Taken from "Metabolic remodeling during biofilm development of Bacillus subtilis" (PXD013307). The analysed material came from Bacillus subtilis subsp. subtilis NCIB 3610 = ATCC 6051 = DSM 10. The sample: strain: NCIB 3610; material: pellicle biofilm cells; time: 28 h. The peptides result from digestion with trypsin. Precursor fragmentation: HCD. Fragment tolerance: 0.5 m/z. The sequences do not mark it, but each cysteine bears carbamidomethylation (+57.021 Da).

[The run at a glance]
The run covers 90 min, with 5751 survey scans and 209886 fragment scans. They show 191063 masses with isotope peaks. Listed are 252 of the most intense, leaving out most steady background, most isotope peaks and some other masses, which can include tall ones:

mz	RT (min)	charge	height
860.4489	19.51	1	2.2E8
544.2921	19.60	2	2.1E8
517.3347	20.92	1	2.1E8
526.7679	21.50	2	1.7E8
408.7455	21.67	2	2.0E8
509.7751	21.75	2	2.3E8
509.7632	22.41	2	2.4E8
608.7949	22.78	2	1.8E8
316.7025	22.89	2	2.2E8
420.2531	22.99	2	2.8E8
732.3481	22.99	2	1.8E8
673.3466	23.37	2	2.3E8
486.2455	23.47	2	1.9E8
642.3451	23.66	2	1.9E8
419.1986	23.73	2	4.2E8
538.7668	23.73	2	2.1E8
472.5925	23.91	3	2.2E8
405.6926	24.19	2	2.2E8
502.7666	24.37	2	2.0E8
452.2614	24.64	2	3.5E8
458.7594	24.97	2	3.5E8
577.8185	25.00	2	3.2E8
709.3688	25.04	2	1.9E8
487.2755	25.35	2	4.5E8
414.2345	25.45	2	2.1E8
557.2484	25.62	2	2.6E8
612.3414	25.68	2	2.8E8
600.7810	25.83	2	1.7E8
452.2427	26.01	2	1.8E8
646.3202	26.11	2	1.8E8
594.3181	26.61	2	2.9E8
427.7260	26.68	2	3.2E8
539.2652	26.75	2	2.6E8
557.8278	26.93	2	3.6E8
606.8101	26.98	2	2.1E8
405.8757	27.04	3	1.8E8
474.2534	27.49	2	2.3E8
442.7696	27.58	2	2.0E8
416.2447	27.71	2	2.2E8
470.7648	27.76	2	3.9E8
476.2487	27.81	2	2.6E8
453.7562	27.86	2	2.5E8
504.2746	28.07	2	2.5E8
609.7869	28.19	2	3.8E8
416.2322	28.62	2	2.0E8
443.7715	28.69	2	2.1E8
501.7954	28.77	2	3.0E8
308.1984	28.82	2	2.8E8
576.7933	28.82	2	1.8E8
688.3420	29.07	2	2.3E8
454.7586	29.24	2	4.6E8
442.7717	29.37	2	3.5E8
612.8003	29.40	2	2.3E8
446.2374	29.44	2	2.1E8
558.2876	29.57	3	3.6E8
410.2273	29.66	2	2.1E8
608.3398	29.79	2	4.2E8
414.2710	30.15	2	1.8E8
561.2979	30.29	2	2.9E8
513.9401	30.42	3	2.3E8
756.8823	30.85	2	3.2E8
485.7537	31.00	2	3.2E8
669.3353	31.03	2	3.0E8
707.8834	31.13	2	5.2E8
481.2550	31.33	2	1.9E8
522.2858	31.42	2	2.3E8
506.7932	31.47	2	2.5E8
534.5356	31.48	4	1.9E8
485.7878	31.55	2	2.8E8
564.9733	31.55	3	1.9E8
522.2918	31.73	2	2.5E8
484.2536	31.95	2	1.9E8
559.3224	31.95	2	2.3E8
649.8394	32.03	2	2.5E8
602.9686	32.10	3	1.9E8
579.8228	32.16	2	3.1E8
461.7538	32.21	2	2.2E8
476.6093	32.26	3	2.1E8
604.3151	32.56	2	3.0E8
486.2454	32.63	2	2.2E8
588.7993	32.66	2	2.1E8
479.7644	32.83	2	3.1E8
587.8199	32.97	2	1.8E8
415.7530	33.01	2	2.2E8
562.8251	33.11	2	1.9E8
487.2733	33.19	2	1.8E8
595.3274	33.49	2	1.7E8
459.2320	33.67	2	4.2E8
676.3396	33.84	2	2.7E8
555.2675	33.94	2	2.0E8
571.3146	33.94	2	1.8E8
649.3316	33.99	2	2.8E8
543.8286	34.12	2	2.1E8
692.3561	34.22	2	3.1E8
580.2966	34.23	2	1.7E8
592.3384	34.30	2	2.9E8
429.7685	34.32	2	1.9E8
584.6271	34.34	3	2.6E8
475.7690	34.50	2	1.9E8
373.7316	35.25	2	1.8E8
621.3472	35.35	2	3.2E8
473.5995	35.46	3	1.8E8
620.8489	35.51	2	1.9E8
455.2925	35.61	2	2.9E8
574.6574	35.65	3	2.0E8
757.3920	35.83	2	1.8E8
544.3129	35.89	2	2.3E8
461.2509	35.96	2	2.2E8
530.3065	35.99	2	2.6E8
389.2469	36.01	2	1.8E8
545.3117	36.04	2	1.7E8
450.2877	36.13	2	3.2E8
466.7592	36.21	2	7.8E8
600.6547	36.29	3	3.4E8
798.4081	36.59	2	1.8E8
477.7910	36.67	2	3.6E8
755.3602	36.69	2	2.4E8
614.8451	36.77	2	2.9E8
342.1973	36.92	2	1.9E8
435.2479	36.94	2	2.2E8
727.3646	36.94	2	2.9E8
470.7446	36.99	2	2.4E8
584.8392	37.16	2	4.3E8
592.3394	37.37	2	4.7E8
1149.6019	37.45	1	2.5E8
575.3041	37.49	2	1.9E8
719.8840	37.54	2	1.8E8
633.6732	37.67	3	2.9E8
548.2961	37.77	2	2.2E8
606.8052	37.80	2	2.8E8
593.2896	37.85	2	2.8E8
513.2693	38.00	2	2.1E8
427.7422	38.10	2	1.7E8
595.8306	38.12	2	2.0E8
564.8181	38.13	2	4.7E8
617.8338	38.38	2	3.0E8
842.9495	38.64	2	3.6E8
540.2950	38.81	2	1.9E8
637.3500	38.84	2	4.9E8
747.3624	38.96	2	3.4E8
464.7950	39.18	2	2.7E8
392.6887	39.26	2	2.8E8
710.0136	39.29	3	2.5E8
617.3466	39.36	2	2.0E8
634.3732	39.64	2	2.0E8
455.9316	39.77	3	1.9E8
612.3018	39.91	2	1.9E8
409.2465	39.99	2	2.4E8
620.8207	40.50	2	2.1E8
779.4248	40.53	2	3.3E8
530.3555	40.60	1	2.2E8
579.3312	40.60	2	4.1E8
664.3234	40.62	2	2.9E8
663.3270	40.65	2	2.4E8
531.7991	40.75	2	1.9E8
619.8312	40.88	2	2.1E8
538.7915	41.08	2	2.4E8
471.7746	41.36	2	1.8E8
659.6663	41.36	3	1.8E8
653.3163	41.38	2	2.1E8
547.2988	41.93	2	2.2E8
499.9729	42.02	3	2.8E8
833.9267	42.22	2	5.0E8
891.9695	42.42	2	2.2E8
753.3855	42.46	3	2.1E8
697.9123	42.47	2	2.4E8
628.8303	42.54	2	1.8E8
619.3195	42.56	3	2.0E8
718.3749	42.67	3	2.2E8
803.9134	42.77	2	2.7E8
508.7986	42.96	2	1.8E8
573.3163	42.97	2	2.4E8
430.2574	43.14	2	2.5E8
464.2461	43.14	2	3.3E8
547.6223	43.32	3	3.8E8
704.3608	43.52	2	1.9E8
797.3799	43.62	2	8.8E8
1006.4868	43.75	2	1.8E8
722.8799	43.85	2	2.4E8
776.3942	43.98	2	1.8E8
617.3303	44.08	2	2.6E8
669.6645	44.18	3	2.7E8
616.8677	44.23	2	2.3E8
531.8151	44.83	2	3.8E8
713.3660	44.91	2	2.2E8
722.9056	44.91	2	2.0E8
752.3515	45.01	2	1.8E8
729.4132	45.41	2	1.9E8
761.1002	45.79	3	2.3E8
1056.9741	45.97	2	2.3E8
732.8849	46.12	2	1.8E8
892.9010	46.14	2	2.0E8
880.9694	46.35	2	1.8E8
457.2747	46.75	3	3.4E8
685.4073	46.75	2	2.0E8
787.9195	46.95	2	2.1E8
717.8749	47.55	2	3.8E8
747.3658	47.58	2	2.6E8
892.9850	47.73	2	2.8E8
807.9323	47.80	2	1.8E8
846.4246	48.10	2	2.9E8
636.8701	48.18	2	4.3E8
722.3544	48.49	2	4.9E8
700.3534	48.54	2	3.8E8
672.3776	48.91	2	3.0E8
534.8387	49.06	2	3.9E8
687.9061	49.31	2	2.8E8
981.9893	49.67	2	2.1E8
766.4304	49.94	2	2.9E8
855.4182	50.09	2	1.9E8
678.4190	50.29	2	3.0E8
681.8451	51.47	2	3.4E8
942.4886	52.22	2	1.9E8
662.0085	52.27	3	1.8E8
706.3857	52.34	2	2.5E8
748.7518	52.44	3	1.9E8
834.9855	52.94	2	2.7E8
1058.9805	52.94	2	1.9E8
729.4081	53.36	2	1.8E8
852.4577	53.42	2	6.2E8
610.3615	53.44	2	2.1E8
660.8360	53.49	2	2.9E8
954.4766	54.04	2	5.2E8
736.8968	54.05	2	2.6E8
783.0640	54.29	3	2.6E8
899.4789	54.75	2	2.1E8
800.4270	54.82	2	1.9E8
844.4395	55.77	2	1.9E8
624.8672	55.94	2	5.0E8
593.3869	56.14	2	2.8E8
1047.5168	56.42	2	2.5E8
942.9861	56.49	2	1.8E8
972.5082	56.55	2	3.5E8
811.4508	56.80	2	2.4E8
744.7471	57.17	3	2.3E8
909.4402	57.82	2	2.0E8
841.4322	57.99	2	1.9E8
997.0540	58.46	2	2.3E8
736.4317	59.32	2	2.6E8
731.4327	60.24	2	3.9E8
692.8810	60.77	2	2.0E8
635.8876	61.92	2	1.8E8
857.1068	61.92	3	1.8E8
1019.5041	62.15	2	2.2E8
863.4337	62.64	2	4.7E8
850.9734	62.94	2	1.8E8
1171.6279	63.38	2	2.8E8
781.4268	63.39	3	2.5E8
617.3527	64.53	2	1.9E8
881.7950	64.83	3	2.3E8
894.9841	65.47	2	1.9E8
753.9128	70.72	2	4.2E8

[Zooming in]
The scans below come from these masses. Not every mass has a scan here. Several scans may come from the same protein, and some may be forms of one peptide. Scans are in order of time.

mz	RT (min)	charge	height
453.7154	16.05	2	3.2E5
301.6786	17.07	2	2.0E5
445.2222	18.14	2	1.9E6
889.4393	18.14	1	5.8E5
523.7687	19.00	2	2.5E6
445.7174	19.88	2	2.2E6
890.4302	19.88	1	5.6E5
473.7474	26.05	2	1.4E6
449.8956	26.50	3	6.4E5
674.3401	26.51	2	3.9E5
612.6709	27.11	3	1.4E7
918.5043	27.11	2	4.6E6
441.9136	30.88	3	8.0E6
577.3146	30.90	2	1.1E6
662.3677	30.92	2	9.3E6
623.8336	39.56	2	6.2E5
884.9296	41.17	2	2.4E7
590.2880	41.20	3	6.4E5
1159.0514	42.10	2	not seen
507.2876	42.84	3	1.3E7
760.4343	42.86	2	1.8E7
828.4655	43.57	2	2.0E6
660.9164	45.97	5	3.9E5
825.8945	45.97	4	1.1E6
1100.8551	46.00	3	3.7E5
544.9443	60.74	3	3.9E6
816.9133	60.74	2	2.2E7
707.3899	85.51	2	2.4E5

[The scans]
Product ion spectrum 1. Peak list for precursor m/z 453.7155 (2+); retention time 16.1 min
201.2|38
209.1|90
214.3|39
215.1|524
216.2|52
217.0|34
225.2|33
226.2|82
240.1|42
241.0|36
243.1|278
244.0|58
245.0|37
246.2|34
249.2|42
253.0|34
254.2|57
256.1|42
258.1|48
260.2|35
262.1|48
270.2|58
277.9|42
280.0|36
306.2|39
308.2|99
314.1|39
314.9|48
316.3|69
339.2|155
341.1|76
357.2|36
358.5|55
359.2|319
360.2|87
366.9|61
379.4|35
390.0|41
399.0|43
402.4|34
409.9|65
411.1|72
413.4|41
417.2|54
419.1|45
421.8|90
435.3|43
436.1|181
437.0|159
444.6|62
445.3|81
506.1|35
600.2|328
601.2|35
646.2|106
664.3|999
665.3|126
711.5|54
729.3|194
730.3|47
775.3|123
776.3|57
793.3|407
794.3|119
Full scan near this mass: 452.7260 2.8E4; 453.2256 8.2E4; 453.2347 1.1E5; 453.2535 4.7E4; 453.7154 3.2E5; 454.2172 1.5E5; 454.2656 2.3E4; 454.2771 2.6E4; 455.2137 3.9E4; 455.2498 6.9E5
Annotated peaks:
262.1	y2 +DK
359.2	y3 +P
506.1	y4 +M(ox)
664.3	y6 +GT
793.3	y7 +E
243.1	b2 +IE
341.1	y3-H2O
646.2	y6-H2O
775.3	y7-H2O
225.2	b2-H2O
215.1	a2
360.2	y3 M+1
665.3	y6 M+1
794.3	y7 M+1
Putative IDs:
  IEGTM(ox)PDK - very high, 99%
From: Tryptophan synthase beta chain (trpB, P07600)

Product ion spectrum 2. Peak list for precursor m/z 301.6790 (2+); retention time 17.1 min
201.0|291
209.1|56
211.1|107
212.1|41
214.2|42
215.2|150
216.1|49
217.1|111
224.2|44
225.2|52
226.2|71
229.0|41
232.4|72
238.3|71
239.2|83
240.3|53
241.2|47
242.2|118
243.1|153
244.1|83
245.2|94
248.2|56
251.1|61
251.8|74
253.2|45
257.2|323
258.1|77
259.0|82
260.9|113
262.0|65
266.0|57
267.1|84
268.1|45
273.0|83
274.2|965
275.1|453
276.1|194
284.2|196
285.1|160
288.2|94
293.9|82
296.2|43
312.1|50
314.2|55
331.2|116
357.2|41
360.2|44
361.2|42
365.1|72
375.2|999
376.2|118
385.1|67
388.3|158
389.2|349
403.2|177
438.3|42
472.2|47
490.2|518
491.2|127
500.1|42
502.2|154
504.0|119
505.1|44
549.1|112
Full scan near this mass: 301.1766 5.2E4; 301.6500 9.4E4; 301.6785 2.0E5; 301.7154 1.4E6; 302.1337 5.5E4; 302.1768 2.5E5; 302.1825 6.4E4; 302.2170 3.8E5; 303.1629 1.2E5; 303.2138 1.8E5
Annotated peaks: no ion series assigned
Putative IDs: unknown

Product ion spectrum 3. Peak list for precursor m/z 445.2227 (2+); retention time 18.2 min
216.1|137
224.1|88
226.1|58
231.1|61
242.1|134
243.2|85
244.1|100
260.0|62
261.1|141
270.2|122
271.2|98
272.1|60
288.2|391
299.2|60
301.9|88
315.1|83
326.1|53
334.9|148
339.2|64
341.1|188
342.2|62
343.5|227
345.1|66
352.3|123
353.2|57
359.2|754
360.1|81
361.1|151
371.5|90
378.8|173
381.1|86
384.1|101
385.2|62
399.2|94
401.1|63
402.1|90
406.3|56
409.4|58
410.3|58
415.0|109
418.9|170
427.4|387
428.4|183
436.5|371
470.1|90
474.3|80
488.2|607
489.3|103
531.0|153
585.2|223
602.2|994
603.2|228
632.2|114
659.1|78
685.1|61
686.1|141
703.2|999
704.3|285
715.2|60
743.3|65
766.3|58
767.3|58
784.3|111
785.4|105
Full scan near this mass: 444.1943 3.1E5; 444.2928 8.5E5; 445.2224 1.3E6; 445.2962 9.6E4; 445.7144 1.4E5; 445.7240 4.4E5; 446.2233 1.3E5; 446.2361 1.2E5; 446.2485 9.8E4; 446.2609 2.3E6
Annotated peaks:
288.2	y2 +IR
359.2	y3 +A
488.2	y4 +E
703.2	y6 +TN
352.3	y6^2+
402.1	b4
531.0	b5 +E
715.2	b7 +AI
341.1	y3-H2O
384.1	b4-H2O
260.0	a3
270.2	y2-H2O or b3-H2O
585.2	b6-NH3 or y5-NH3
602.2	y5 or b6
436.5	p-H2O^2+
360.1	y3 M+1
489.3	y4 M+1
704.3	y6 M+1
Putative IDs:
  DATNEAIR - very high, 99%
From: Tryptophan synthase beta chain (trpB, P07600)

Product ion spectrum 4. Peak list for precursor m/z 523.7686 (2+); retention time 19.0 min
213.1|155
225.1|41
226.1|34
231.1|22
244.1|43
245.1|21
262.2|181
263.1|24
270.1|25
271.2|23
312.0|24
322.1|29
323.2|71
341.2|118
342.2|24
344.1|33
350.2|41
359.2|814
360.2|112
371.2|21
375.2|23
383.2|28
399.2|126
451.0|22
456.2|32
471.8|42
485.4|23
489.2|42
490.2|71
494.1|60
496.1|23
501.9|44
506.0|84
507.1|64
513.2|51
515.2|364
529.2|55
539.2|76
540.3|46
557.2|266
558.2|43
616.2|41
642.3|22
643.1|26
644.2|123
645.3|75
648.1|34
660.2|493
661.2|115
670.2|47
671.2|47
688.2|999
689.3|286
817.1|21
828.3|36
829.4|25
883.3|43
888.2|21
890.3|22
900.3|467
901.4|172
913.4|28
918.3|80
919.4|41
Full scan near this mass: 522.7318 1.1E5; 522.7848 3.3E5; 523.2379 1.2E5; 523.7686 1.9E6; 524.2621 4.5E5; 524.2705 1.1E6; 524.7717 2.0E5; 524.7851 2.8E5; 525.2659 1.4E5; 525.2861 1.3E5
Annotated peaks:
262.2	y2 +DK
359.2	y3 +P
490.2	y4 +M
890.3	y8
270.1	b2 +RI
399.2	b3 +E
456.2	b4 +G
557.2	b5 +T
688.2	b6 +M
900.3	b8 +PD
244.1	y2-H2O
341.2	y3-H2O
539.2	b5-H2O
670.2	b6-H2O
671.2	b6-NH3
883.3	b8-NH3
371.2	a3
515.2	p-H2O^2+
360.2	y3 M+1
558.2	b5 M+1
689.3	b6 M+1
901.4	b8 M+1
Putative IDs:
  RIEGTMPDK - very high, 99%
From: Tryptophan synthase beta chain (trpB, P07600)

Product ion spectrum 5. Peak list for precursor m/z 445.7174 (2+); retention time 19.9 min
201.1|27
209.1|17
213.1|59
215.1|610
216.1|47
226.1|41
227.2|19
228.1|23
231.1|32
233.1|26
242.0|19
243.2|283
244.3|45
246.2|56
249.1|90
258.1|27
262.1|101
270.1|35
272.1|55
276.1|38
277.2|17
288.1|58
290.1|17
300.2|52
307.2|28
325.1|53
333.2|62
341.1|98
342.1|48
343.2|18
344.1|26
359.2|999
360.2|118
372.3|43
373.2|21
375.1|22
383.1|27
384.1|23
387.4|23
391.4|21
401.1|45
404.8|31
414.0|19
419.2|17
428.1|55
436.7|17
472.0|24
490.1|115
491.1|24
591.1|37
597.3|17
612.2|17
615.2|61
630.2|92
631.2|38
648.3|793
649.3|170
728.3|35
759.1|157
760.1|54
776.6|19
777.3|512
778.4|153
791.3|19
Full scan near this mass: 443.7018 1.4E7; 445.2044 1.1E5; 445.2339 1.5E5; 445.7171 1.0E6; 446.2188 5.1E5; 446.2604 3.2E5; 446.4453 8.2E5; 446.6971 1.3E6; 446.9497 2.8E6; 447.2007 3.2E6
Against scan 1, the neutral mass is about 16.00 Da lighter. Recurring here: that scan's b2, y2 and y3. Moved by the same mass: that scan's y4 to 490.1, y6 to 648.3, y7 to 777.3.
Annotated peaks:
262.1	y2 +DK
359.2	y3 +P
490.1	y4 +M
648.3	y6 +GT
777.3	y7 +E
243.2	b2 +IE
300.2	b3 +G
401.1	b4 +T
341.1	y3-H2O
630.2	y6-H2O
215.1	a2
272.1	a3
360.2	y3 M+1
491.1	y4 M+1
649.3	y6 M+1
778.4	y7 M+1
Putative IDs:
  IEGTMPDK - very high, 99%
From: Tryptophan synthase beta chain (trpB, P07600)

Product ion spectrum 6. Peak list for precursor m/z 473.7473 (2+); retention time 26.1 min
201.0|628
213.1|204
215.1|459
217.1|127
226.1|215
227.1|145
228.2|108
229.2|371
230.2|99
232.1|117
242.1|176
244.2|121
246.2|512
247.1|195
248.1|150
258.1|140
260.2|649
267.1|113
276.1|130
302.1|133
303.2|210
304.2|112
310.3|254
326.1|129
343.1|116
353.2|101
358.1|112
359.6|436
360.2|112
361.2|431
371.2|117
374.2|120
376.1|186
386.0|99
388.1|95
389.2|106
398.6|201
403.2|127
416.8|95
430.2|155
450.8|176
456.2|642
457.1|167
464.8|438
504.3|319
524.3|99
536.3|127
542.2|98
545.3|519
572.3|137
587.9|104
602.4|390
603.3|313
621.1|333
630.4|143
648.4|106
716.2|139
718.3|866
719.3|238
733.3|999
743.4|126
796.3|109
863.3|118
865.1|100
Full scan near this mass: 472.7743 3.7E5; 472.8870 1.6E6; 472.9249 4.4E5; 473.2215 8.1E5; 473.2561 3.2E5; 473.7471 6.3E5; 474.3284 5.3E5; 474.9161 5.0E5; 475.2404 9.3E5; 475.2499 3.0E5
Annotated peaks:
246.2	y2 +VK
361.2	y3 +D
524.3	y4 +Y
621.1	y5 +P
718.3	y6 +P
359.6	y6^2+
229.2	b2 +VE
326.1	b3 +P
201.0	a2
464.8	p-H2O^2+
719.3	y6 M+1
Putative IDs:
  VEPPYDVK - very high, 98%
From: DNA-binding transcriptional repressor ScoC (hpr, P11065)

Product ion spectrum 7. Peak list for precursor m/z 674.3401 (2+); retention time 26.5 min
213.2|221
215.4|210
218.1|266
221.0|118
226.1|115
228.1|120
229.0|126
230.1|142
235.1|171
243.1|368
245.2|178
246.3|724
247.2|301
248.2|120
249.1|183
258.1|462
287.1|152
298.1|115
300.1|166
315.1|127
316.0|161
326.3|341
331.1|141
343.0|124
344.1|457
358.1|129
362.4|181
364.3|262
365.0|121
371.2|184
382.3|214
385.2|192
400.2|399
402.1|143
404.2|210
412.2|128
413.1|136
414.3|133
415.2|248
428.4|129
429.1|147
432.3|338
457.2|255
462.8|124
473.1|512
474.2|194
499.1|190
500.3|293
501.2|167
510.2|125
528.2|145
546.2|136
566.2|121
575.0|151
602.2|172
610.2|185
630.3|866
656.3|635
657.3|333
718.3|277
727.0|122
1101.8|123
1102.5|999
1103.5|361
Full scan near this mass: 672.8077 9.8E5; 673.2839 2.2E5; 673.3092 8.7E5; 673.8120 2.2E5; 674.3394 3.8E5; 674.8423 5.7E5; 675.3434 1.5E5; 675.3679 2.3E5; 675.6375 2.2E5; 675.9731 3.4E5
Against scan 6, the neutral mass is about 401.19 Da heavier. Shared peaks include that scan's y2 and y6. Moved by the same mass: scan 6's b2 to 630.3 (b5 here).
Annotated peaks:
246.3	y2 +VK
718.3	y6
402.1	b3 +MNR
630.3	b5 +VE
385.2	b3-NH3
218.1	a2
228.1	b2-H2O or y2-H2O
229.0	b2-NH3 or y2-NH3
1102.5	y9 or b9
Putative IDs:
  MNRVEPPYDVK - very high, 99%
From: DNA-binding transcriptional repressor ScoC (hpr, P11065)

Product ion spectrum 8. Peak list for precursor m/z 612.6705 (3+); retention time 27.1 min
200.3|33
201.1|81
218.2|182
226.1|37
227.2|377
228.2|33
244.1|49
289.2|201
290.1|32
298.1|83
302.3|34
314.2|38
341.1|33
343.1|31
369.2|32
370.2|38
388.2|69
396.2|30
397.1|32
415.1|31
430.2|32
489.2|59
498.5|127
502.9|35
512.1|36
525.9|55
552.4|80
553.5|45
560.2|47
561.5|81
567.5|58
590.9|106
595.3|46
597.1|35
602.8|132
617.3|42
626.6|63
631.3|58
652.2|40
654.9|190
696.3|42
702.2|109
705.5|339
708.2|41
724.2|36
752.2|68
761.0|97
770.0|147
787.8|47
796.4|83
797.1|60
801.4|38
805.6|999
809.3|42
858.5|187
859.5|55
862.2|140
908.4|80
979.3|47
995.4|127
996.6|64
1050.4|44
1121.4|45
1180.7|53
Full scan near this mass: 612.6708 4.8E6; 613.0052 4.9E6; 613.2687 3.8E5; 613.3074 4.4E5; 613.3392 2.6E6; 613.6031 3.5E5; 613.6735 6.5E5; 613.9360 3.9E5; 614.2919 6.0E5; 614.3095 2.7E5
Annotated peaks:
218.2	y2 +AK
289.2	y3 +A
388.2	y4 +V
560.2	y6 +AT
631.3	y7 +A
702.2	y8 +A
858.5	y10 +GV
995.4	y11 +H
498.5	y11^2+
1180.7	y13 +GQ
590.9	y13^2+
654.9	y15^2+ +GA
705.5	y16^2+ +T
770.0	y17^2+ +E
805.6	y18^2+ +A
862.2	y19^2+ +I
227.2	b2 +II
298.1	b3 +A
201.1	y2-NH3
370.2	y4-H2O
761.0	y17-H2O^2+
796.4	y18-H2O^2+
859.5	y10 M+1
996.6	y11 M+1
Putative IDs:
  IIAETGAGQHGVAAATVAAK - very high, 99%
From: Tryptophan synthase beta chain (trpB, P07600)

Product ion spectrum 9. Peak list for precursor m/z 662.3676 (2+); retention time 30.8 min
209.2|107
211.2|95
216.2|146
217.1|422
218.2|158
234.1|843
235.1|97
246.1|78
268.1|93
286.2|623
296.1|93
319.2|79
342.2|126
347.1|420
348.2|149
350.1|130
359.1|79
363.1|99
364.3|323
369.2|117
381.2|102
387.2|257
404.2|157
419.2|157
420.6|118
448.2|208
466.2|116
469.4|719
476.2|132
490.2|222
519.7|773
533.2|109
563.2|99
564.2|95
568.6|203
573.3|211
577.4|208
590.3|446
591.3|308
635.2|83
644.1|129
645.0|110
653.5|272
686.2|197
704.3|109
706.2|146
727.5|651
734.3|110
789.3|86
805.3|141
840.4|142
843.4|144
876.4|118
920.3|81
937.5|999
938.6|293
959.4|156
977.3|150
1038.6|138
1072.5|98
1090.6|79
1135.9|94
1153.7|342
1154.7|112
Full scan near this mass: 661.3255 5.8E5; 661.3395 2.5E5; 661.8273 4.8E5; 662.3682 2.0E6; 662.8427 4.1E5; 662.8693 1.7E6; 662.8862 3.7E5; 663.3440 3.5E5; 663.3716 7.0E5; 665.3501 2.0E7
Annotated peaks:
234.1	y2 +SK
347.1	y3 +I
448.2	y4 +T
590.3	y6 +AA
727.5	y7 +H
364.3	y7^2+
840.4	y8 +L
937.5	y9 +P
469.4	y9^2+
1038.6	y10 +T
519.7	y10^2+
1153.7	y11 +D
577.4	y11^2+
286.2	b3 +GID
387.2	b4 +T
734.3	b7 +PLH
805.3	b8 +A
876.4	b9 +A
977.3	b10 +T
1090.6	b11 +I
216.2	y2-H2O
217.1	y2-NH3
573.3	y6-NH3
268.1	b3-H2O
369.2	b4-H2O
466.2	b5-H2O
959.4	b10-H2O
1072.5	b11-H2O
359.1	a4
653.5	p-H2O^2+
938.6	y9 M+1
1154.7	y11 M+1
Putative IDs:
  GIDTPLHAATISK - very high, 99%
From: Tryptophan synthase beta chain (trpB, P07600)

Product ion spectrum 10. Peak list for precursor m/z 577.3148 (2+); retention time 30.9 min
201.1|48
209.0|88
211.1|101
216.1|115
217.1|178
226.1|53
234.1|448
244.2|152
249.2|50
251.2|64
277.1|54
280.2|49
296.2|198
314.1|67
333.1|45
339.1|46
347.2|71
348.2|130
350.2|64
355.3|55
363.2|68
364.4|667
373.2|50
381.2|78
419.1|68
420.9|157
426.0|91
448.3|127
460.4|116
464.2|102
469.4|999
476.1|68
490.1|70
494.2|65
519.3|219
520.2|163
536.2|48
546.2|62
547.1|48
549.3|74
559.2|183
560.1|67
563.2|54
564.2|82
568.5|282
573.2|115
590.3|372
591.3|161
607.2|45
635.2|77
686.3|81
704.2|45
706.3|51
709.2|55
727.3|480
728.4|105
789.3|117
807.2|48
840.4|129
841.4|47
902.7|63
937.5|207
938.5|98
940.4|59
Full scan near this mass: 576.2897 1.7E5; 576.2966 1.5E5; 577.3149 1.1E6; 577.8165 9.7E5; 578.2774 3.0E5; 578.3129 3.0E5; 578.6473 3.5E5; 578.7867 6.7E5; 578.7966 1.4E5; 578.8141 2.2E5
Relative to scan 9, the neutral mass is about 170.11 Da lighter. The two peak together, so the shorter may have broken off the longer in the ion source. The peaks in common include that scan's y3, y4, y6, y7, y7^2+, y8, y9 and y9^2+. Shifted by that mass: that scan's b4 to 217.1 (b2 here), b7 to 564.2 (b5 here), b8 to 635.2 (b6 here), b9 to 706.3 (b7 here).
Annotated peaks:
234.1	y2 +SK
347.2	y3 +I
448.3	y4 +T
519.3	y5 +A
590.3	y6 +A
727.3	y7 +H
364.4	y7^2+
840.4	y8 +L
420.9	y8^2+
937.5	y9 +P
469.4	y9^2+
217.1	b2 +DT
314.1	b3 +P
564.2	b5 +LH
635.2	b6 +A
706.3	b7 +A
216.1	y2-H2O
546.2	b5-H2O
789.3	b8-H2O
536.2	a5
296.2	b3-H2O or y6^2+
568.5	p-H2O^2+
591.3	y6 M+1
728.4	y7 M+1
841.4	y8 M+1
938.5	y9 M+1
Putative IDs:
  DTPLHAATISK - very high, 99%
From: Tryptophan synthase beta chain (trpB, P07600)

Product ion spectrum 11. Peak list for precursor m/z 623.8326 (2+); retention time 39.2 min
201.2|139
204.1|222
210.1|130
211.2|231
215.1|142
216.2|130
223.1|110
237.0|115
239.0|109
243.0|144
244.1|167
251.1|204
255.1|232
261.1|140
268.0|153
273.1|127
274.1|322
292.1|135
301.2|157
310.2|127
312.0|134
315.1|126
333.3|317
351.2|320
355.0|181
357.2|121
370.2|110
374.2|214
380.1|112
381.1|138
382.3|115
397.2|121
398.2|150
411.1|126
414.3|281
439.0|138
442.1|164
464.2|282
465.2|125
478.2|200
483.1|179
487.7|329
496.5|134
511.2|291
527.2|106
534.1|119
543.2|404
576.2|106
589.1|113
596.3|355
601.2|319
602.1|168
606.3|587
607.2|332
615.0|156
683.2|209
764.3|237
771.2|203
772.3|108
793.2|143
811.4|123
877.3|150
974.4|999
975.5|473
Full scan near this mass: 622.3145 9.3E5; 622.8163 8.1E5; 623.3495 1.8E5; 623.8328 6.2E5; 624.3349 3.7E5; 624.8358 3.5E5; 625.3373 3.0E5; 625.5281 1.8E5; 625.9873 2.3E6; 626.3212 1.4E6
Annotated peaks:
204.1	y2 +GK
351.2	y3 +F
464.2	y4 +L
601.2	y5 +H
301.2	y5^2+
764.3	y6 +Y
877.3	y7 +L
974.4	y8 +P
487.7	y8^2+
273.1	b3 +GSQ
370.2	b4 +P
483.1	b5 +L
615.0	p-H2O^2+
602.1	y5 M+1
975.5	y8 M+1
Putative IDs:
  GSQPLYHLFGK - very high, 99%
From: DNA-binding transcriptional repressor ScoC (hpr, P11065)

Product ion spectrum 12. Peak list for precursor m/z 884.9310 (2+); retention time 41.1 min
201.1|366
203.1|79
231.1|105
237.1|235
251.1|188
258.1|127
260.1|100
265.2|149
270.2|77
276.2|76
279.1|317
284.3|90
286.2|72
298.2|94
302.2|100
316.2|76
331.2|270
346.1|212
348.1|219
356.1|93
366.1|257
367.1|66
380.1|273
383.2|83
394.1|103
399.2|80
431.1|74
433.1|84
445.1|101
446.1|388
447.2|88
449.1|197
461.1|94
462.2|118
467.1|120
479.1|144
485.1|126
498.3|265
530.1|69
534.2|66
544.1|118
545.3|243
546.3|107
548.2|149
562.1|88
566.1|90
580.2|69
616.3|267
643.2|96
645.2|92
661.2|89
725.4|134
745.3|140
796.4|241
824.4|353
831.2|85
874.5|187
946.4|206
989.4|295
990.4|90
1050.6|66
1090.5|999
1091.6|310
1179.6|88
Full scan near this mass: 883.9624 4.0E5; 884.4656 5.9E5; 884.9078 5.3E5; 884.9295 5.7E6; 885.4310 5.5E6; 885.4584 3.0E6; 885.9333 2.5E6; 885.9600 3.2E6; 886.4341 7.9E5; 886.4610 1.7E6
Annotated peaks:
260.1	y2 +LK
331.2	y3 +A
446.1	y4 +D
545.3	y5 +V
616.3	y6 +A
745.3	y7 +E
874.5	y8 +E
989.4	y9 +D
1090.5	y10 +T
201.1	b2 +VT
479.1	b4 +YD
566.1	b5 +S
346.1	b3-H2O
461.1	b4-H2O
548.2	b5-H2O
661.2	b6-H2O
447.2	y4 M+1
546.3	y5 M+1
990.4	y9 M+1
1091.6	y10 M+1
Putative IDs:
  VTYDSITDEEAVDALK - very high, 99%
From: Tryptophan synthase beta chain (trpB, P07600)

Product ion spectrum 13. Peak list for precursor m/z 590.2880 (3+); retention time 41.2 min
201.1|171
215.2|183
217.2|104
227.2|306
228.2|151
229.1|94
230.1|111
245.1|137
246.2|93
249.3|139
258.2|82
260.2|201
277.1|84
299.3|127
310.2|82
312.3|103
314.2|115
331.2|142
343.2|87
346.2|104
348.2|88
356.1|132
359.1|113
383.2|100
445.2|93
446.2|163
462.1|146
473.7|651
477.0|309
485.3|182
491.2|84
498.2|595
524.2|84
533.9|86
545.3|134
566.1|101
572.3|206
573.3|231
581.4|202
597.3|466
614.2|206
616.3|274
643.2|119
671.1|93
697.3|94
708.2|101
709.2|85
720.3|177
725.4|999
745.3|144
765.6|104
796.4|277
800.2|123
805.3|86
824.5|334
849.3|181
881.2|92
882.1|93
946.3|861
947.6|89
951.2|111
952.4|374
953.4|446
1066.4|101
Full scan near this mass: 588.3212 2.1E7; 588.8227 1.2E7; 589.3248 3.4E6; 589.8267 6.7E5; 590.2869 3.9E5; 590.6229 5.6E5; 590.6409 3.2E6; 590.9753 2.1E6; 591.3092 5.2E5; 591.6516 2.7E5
The same neutral mass as scan 12, in a different charge state and at about the same time. Recurring here: that scan's b2, b5, y2, y3, y4, y5, y6 and y7.
Annotated peaks:
260.2	y2 +LK
331.2	y3 +A
446.2	y4 +D
545.3	y5 +V
616.3	y6 +A
745.3	y7 +E
201.1	b2 +VT
566.1	b5 +YDS
346.2	b3-H2O
Putative IDs:
  VTYDSITDEEAVDALK - high, 90%
From: Tryptophan synthase beta chain (trpB, P07600)

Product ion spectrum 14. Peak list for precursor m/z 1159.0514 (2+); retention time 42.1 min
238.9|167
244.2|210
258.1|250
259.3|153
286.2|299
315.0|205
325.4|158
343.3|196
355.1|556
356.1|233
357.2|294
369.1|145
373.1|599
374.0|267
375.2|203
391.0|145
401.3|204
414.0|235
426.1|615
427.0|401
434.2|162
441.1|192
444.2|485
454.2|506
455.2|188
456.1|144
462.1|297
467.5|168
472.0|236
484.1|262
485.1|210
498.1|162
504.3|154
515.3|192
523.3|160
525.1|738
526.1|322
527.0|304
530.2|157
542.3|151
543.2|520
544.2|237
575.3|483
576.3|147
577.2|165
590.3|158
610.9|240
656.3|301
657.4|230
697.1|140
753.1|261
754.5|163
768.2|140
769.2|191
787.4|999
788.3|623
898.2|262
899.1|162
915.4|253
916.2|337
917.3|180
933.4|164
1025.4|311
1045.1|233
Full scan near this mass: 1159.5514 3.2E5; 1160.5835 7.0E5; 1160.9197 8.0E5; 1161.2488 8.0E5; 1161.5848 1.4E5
Annotated peaks:
375.2	y3 +EVK
504.3	y4 +E
575.3	y5 +A
787.4	y7 +PD
258.1	b3 +EGA
373.1	b4 +D
472.0	b5 +V
543.2	b6 +A
656.3	b7 +I
933.4	b9 +NY
357.2	y3-H2O
355.1	b4-H2O
454.2	b5-H2O
525.1	b6-H2O
444.2	a5
515.3	a6
915.4	y8 or b9-H2O
455.2	b5-H2O M+1
526.1	b6-H2O M+1
544.2	b6 M+1
576.3	y5 M+1
788.3	y7 M+1
Putative IDs:
  EGADVAINYLPEEQPDAEEVK selected as M+1 - very high, 98%
From: Uncharacterized oxidoreductase YhxD (yhxD, P40398)

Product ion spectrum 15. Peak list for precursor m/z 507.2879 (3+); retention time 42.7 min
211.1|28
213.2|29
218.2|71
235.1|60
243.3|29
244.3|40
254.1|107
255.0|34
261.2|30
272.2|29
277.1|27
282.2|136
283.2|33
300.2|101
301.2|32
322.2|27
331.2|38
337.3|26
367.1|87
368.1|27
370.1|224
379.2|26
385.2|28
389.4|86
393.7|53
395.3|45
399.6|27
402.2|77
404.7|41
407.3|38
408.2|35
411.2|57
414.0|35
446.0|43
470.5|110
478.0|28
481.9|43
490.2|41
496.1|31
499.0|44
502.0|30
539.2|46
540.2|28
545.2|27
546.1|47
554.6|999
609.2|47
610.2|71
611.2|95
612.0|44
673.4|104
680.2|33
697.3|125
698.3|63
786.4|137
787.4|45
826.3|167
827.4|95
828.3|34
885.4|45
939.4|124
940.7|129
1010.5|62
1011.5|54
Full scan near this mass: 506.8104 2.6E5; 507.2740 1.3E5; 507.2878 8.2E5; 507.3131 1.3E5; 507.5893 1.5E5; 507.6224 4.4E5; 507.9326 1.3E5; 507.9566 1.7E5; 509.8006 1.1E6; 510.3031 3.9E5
Annotated peaks:
218.2	y2 +AK
331.2	y3 +L
402.2	y4 +A
539.2	y5 +H
610.2	y6 +A
697.3	y7 +S
826.3	y8 +E
939.4	y9 +I
470.5	y9^2+
1010.5	y10 +A
554.6	y11^2+ +P
370.1	y11^3+
611.2	y12^2+ +L
300.2	b3 +EGI
282.2	b3-H2O
272.2	a3
698.3	y7 M+1
827.4	y8 M+1
Putative IDs:
  EGILPAIESAHALAK - very high, 99%
From: Tryptophan synthase beta chain (trpB, P07600)

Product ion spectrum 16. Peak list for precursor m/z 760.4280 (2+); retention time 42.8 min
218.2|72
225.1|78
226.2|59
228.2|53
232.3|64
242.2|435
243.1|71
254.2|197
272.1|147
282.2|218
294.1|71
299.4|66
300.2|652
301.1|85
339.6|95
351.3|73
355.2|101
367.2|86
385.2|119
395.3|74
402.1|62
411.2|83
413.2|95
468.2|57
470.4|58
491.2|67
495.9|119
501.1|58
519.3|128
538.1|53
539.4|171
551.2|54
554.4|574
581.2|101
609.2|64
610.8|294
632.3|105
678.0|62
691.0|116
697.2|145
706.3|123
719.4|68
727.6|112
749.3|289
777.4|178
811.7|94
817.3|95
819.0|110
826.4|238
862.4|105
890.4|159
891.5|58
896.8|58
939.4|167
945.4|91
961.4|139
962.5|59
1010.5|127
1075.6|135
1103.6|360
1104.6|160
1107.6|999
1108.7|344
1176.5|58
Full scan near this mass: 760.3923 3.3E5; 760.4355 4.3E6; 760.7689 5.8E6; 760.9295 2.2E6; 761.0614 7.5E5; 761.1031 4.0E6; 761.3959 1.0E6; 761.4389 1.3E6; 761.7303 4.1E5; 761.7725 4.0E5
The same neutral mass as scan 15, at another charge and at about the same time. The peaks in common include that scan's y5, y7, y8, y9, y9^2+, y10, y11^2+ and y12^2+.
Annotated peaks:
218.2	y2 +AK
402.1	y4 +AL
539.4	y5 +H
697.2	y7 +SA
826.4	y8 +E
939.4	y9 +I
470.4	y9^2+
1010.5	y10 +A
1107.6	y11 +P
554.4	y11^2+
610.8	y12^2+ +L
300.2	b3 +EGI
413.2	b4 +L
581.2	b6 +PA
282.2	b3-H2O
395.3	b4-H2O
272.1	a3
385.2	a4 or y4-NH3
1108.7	y11 M+1
Putative IDs:
  EGILPAIESAHALAK - very high, 99%
From: Tryptophan synthase beta chain (trpB, P07600)

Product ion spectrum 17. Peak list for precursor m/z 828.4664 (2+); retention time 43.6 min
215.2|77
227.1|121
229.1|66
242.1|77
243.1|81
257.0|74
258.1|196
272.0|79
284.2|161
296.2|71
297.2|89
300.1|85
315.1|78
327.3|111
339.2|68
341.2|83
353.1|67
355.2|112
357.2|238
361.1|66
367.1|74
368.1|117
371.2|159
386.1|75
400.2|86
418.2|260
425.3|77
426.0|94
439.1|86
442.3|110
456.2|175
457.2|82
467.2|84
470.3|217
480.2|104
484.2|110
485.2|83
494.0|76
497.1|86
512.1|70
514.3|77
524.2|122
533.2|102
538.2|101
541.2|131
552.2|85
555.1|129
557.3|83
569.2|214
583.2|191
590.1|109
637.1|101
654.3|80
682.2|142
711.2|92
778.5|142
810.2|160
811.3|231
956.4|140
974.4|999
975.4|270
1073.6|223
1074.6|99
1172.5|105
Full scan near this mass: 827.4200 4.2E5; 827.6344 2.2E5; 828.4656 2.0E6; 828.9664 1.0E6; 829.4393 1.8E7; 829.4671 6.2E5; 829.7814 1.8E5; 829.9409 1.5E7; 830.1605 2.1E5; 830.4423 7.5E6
Annotated peaks:
361.1	y3 +TLK
418.2	y4 +G
533.2	y5 +N(deam)
590.1	y6 +G
778.5	y8 +TS
439.1	y9^2+ +V
974.4	y10 +P
1073.6	y11 +V
1172.5	y12 +V
227.1	b2 +LL
284.2	b3 +G
355.2	b4 +A
484.2	b5 +E
583.2	b6 +V
682.2	b7 +V
242.1	y2-H2O
243.1	y2-NH3
327.3	a4
456.2	a5
975.4	y10 M+1
1074.6	y11 M+1
Putative IDs:
  LLGAEVVPVTSGN(deam)GTLK - very high, 99%
From: Tryptophan synthase beta chain (trpB, P07600)

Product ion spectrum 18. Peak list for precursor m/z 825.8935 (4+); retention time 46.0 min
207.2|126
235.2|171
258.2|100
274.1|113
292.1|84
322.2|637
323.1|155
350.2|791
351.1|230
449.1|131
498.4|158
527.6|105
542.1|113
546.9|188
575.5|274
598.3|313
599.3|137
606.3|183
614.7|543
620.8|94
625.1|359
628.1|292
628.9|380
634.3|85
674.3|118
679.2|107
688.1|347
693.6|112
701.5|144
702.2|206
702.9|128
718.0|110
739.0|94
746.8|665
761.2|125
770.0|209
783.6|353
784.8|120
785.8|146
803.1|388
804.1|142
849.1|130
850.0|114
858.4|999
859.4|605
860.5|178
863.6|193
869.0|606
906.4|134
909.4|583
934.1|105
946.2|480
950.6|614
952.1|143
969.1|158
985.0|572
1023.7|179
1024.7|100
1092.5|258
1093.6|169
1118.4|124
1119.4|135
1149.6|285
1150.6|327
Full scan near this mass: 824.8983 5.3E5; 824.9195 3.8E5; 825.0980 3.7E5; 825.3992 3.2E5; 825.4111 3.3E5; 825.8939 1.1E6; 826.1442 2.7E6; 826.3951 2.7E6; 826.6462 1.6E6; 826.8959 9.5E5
Annotated peaks:
274.1	y2 +VR
598.3	y5 +PQV
858.4	y7 +PY
498.4	y8^2+ +H
1092.5	y9 +P
546.9	y9^2+
1149.6	y10 +G
575.5	y10^2+
625.1	y11^2+ +V
718.0	y13^2+ +SV
746.8	y14^2+ +G
803.1	y15^2+ +I
869.0	y16^2+ +M
1023.7	y18^2+ +FY
350.2	b2 +YW
449.1	b3 +V
1118.4	b8
783.6	b11^2+ +HFY
849.1	b12^2+ +M
322.2	a2
934.1	b14^2+ or b23^3+
351.1	b2 M+1
599.3	y5 M+1
859.4	y7 M+1
1093.6	y9 M+1
Putative IDs:
  YWVQHCEDHFYMIGSVVGPHPYPQVVR - very high, 99%
From: Tryptophan synthase beta chain (trpB, P07600)

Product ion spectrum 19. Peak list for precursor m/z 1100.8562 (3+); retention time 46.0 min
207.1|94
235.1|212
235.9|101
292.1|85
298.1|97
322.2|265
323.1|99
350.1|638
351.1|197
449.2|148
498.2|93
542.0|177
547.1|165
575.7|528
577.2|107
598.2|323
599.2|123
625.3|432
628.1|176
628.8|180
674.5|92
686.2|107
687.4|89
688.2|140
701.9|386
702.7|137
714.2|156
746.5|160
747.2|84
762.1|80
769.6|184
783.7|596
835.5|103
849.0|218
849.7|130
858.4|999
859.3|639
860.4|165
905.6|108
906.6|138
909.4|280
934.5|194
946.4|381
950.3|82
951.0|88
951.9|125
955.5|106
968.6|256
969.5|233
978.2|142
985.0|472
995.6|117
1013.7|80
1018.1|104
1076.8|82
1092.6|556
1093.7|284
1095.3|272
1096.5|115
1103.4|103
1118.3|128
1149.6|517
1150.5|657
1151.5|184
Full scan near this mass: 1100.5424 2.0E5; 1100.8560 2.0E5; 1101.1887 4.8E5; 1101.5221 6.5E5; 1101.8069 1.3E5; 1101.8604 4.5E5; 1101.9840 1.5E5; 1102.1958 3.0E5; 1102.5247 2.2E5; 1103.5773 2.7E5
The same neutral mass as scan 18, at another charge and at about the same time. Recurring here: scan 18's b8, b11^2+, b12^2+, y5, y7, y9, y10 and y14^2+.
Annotated peaks:
598.2	y5
858.4	y7 +PY
995.6	y8 +H
1092.6	y9 +P
1149.6	y10 +G
674.5	y12^2+ +VV
746.5	y14^2+ +GS
950.3	y17^2+ +YMI
350.1	b2 +YW
449.2	b3 +V
577.2	b4 +Q
714.2	b5 +H
1118.3	b8 +CED
701.9	b10^2+ +HF
783.7	b11^2+ +Y
849.0	b12^2+ +M
905.6	b13^2+ +I
1076.8	b17^2+
769.6	b19^3+ +GP
322.2	a2
498.2	y14^3+ or y8^2+
351.1	b2 M+1
599.2	y5 M+1
859.3	y7 M+1
1093.7	y9 M+1
Putative IDs:
  YWVQHCEDHFYMIGSVVGPHPYPQVVR - very high, 99%
From: Tryptophan synthase beta chain (trpB, P07600)

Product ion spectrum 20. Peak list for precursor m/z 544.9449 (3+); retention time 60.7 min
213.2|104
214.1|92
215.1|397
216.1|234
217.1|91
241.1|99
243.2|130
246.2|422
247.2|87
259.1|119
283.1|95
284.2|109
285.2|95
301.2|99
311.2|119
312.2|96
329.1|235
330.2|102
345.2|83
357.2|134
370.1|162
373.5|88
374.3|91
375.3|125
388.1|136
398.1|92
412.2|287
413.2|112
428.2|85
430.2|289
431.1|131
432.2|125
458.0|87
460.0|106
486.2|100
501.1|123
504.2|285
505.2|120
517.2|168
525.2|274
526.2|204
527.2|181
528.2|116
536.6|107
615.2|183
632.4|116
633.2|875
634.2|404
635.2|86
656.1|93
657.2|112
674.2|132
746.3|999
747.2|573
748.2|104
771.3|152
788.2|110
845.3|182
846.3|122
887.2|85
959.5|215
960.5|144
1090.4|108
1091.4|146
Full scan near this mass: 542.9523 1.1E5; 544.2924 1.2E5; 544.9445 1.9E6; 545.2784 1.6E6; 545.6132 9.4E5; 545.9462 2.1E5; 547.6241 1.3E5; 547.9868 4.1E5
Annotated peaks:
246.2	y2 +VK
375.3	y3 +E
504.2	y4 +E
633.2	y5 +E
746.3	y6 +L
845.3	y7 +V
959.5	y8 +N
1090.4	y9 +M
215.1	b2 +DV
329.1	b3 +N
430.2	b4 +T
674.2	b6 +LM
357.2	y3-H2O
486.2	y4-H2O
657.2	b6-NH3
301.2	a3
505.2	y4 M+1
634.2	y5 M+1
747.2	y6 M+1
846.3	y7 M+1
960.5	y8 M+1
Putative IDs:
  DVNTLMNVLEEEVK - very high, 99%
From: Tryptophan synthase beta chain (trpB, P07600)

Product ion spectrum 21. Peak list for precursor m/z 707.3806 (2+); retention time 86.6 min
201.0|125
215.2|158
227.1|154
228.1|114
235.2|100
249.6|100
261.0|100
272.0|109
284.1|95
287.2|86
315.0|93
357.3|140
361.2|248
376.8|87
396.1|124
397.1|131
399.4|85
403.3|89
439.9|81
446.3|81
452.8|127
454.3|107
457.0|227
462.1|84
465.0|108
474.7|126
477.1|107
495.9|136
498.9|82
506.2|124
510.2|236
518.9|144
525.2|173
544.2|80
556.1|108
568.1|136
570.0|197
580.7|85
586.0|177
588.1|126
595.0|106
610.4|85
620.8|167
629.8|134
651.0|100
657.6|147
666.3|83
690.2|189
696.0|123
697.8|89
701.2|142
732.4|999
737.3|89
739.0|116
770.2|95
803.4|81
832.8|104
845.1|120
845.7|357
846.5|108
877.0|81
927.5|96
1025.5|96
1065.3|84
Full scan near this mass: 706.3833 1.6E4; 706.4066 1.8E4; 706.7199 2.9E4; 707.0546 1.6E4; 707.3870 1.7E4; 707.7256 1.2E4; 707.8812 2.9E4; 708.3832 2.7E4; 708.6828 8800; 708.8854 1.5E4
Annotated peaks: no ion series assigned
Putative IDs: unknown

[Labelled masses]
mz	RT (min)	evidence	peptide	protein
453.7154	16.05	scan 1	IEGTM(ox)PDK	trpB
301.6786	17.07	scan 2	unassigned	-
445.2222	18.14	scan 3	DATNEAIR	trpB
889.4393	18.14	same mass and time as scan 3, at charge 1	DATNEAIR	trpB
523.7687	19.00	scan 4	RIEGTMPDK	trpB
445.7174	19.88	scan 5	IEGTMPDK	trpB
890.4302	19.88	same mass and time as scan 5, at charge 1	IEGTMPDK	trpB
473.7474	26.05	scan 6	VEPPYDVK	hpr
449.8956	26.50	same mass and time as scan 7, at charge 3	MNRVEPPYDVK	hpr
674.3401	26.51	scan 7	MNRVEPPYDVK	hpr
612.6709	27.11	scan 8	IIAETGAGQHGVAAATVAAK	trpB
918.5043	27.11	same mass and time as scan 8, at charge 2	IIAETGAGQHGVAAATVAAK	trpB
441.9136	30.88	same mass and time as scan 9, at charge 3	GIDTPLHAATISK	trpB
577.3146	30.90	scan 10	DTPLHAATISK	trpB
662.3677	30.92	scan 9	GIDTPLHAATISK	trpB
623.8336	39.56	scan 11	GSQPLYHLFGK	hpr
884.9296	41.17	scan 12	VTYDSITDEEAVDALK	trpB
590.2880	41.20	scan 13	VTYDSITDEEAVDALK	trpB
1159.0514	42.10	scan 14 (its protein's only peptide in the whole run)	EGADVAINYLPEEQPDAEEVK selected as M+1	yhxD (rests on one peptide)
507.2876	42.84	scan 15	EGILPAIESAHALAK	trpB
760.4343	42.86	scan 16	EGILPAIESAHALAK	trpB
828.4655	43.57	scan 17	LLGAEVVPVTSGN(deam)GTLK	trpB
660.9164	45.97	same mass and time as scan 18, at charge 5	YWVQHCEDHFYMIGSVVGPHPYPQVVR	trpB
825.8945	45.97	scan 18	YWVQHCEDHFYMIGSVVGPHPYPQVVR	trpB
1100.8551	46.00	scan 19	YWVQHCEDHFYMIGSVVGPHPYPQVVR	trpB
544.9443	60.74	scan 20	DVNTLMNVLEEEVK	trpB
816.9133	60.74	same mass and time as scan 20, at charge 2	DVNTLMNVLEEEVK	trpB
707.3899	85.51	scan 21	unassigned	-

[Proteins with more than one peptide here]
- Scans 1, 3, 4, 5, 8, 9, 10, 12, 13, 15, 16, 17, 18, 19 and 20: 11 peptides of Tryptophan synthase beta chain (trpB, P07600). These scans cover residues 109-128, 154-205, 221-229, 263-275, 324-339, 345-359 and 384-397 of its 400 residues.
- Scans 6, 7 and 11: 3 peptides of DNA-binding transcriptional repressor ScoC (hpr, P11065). These scans cover residues 1-11 and 131-141 of its 203 residues.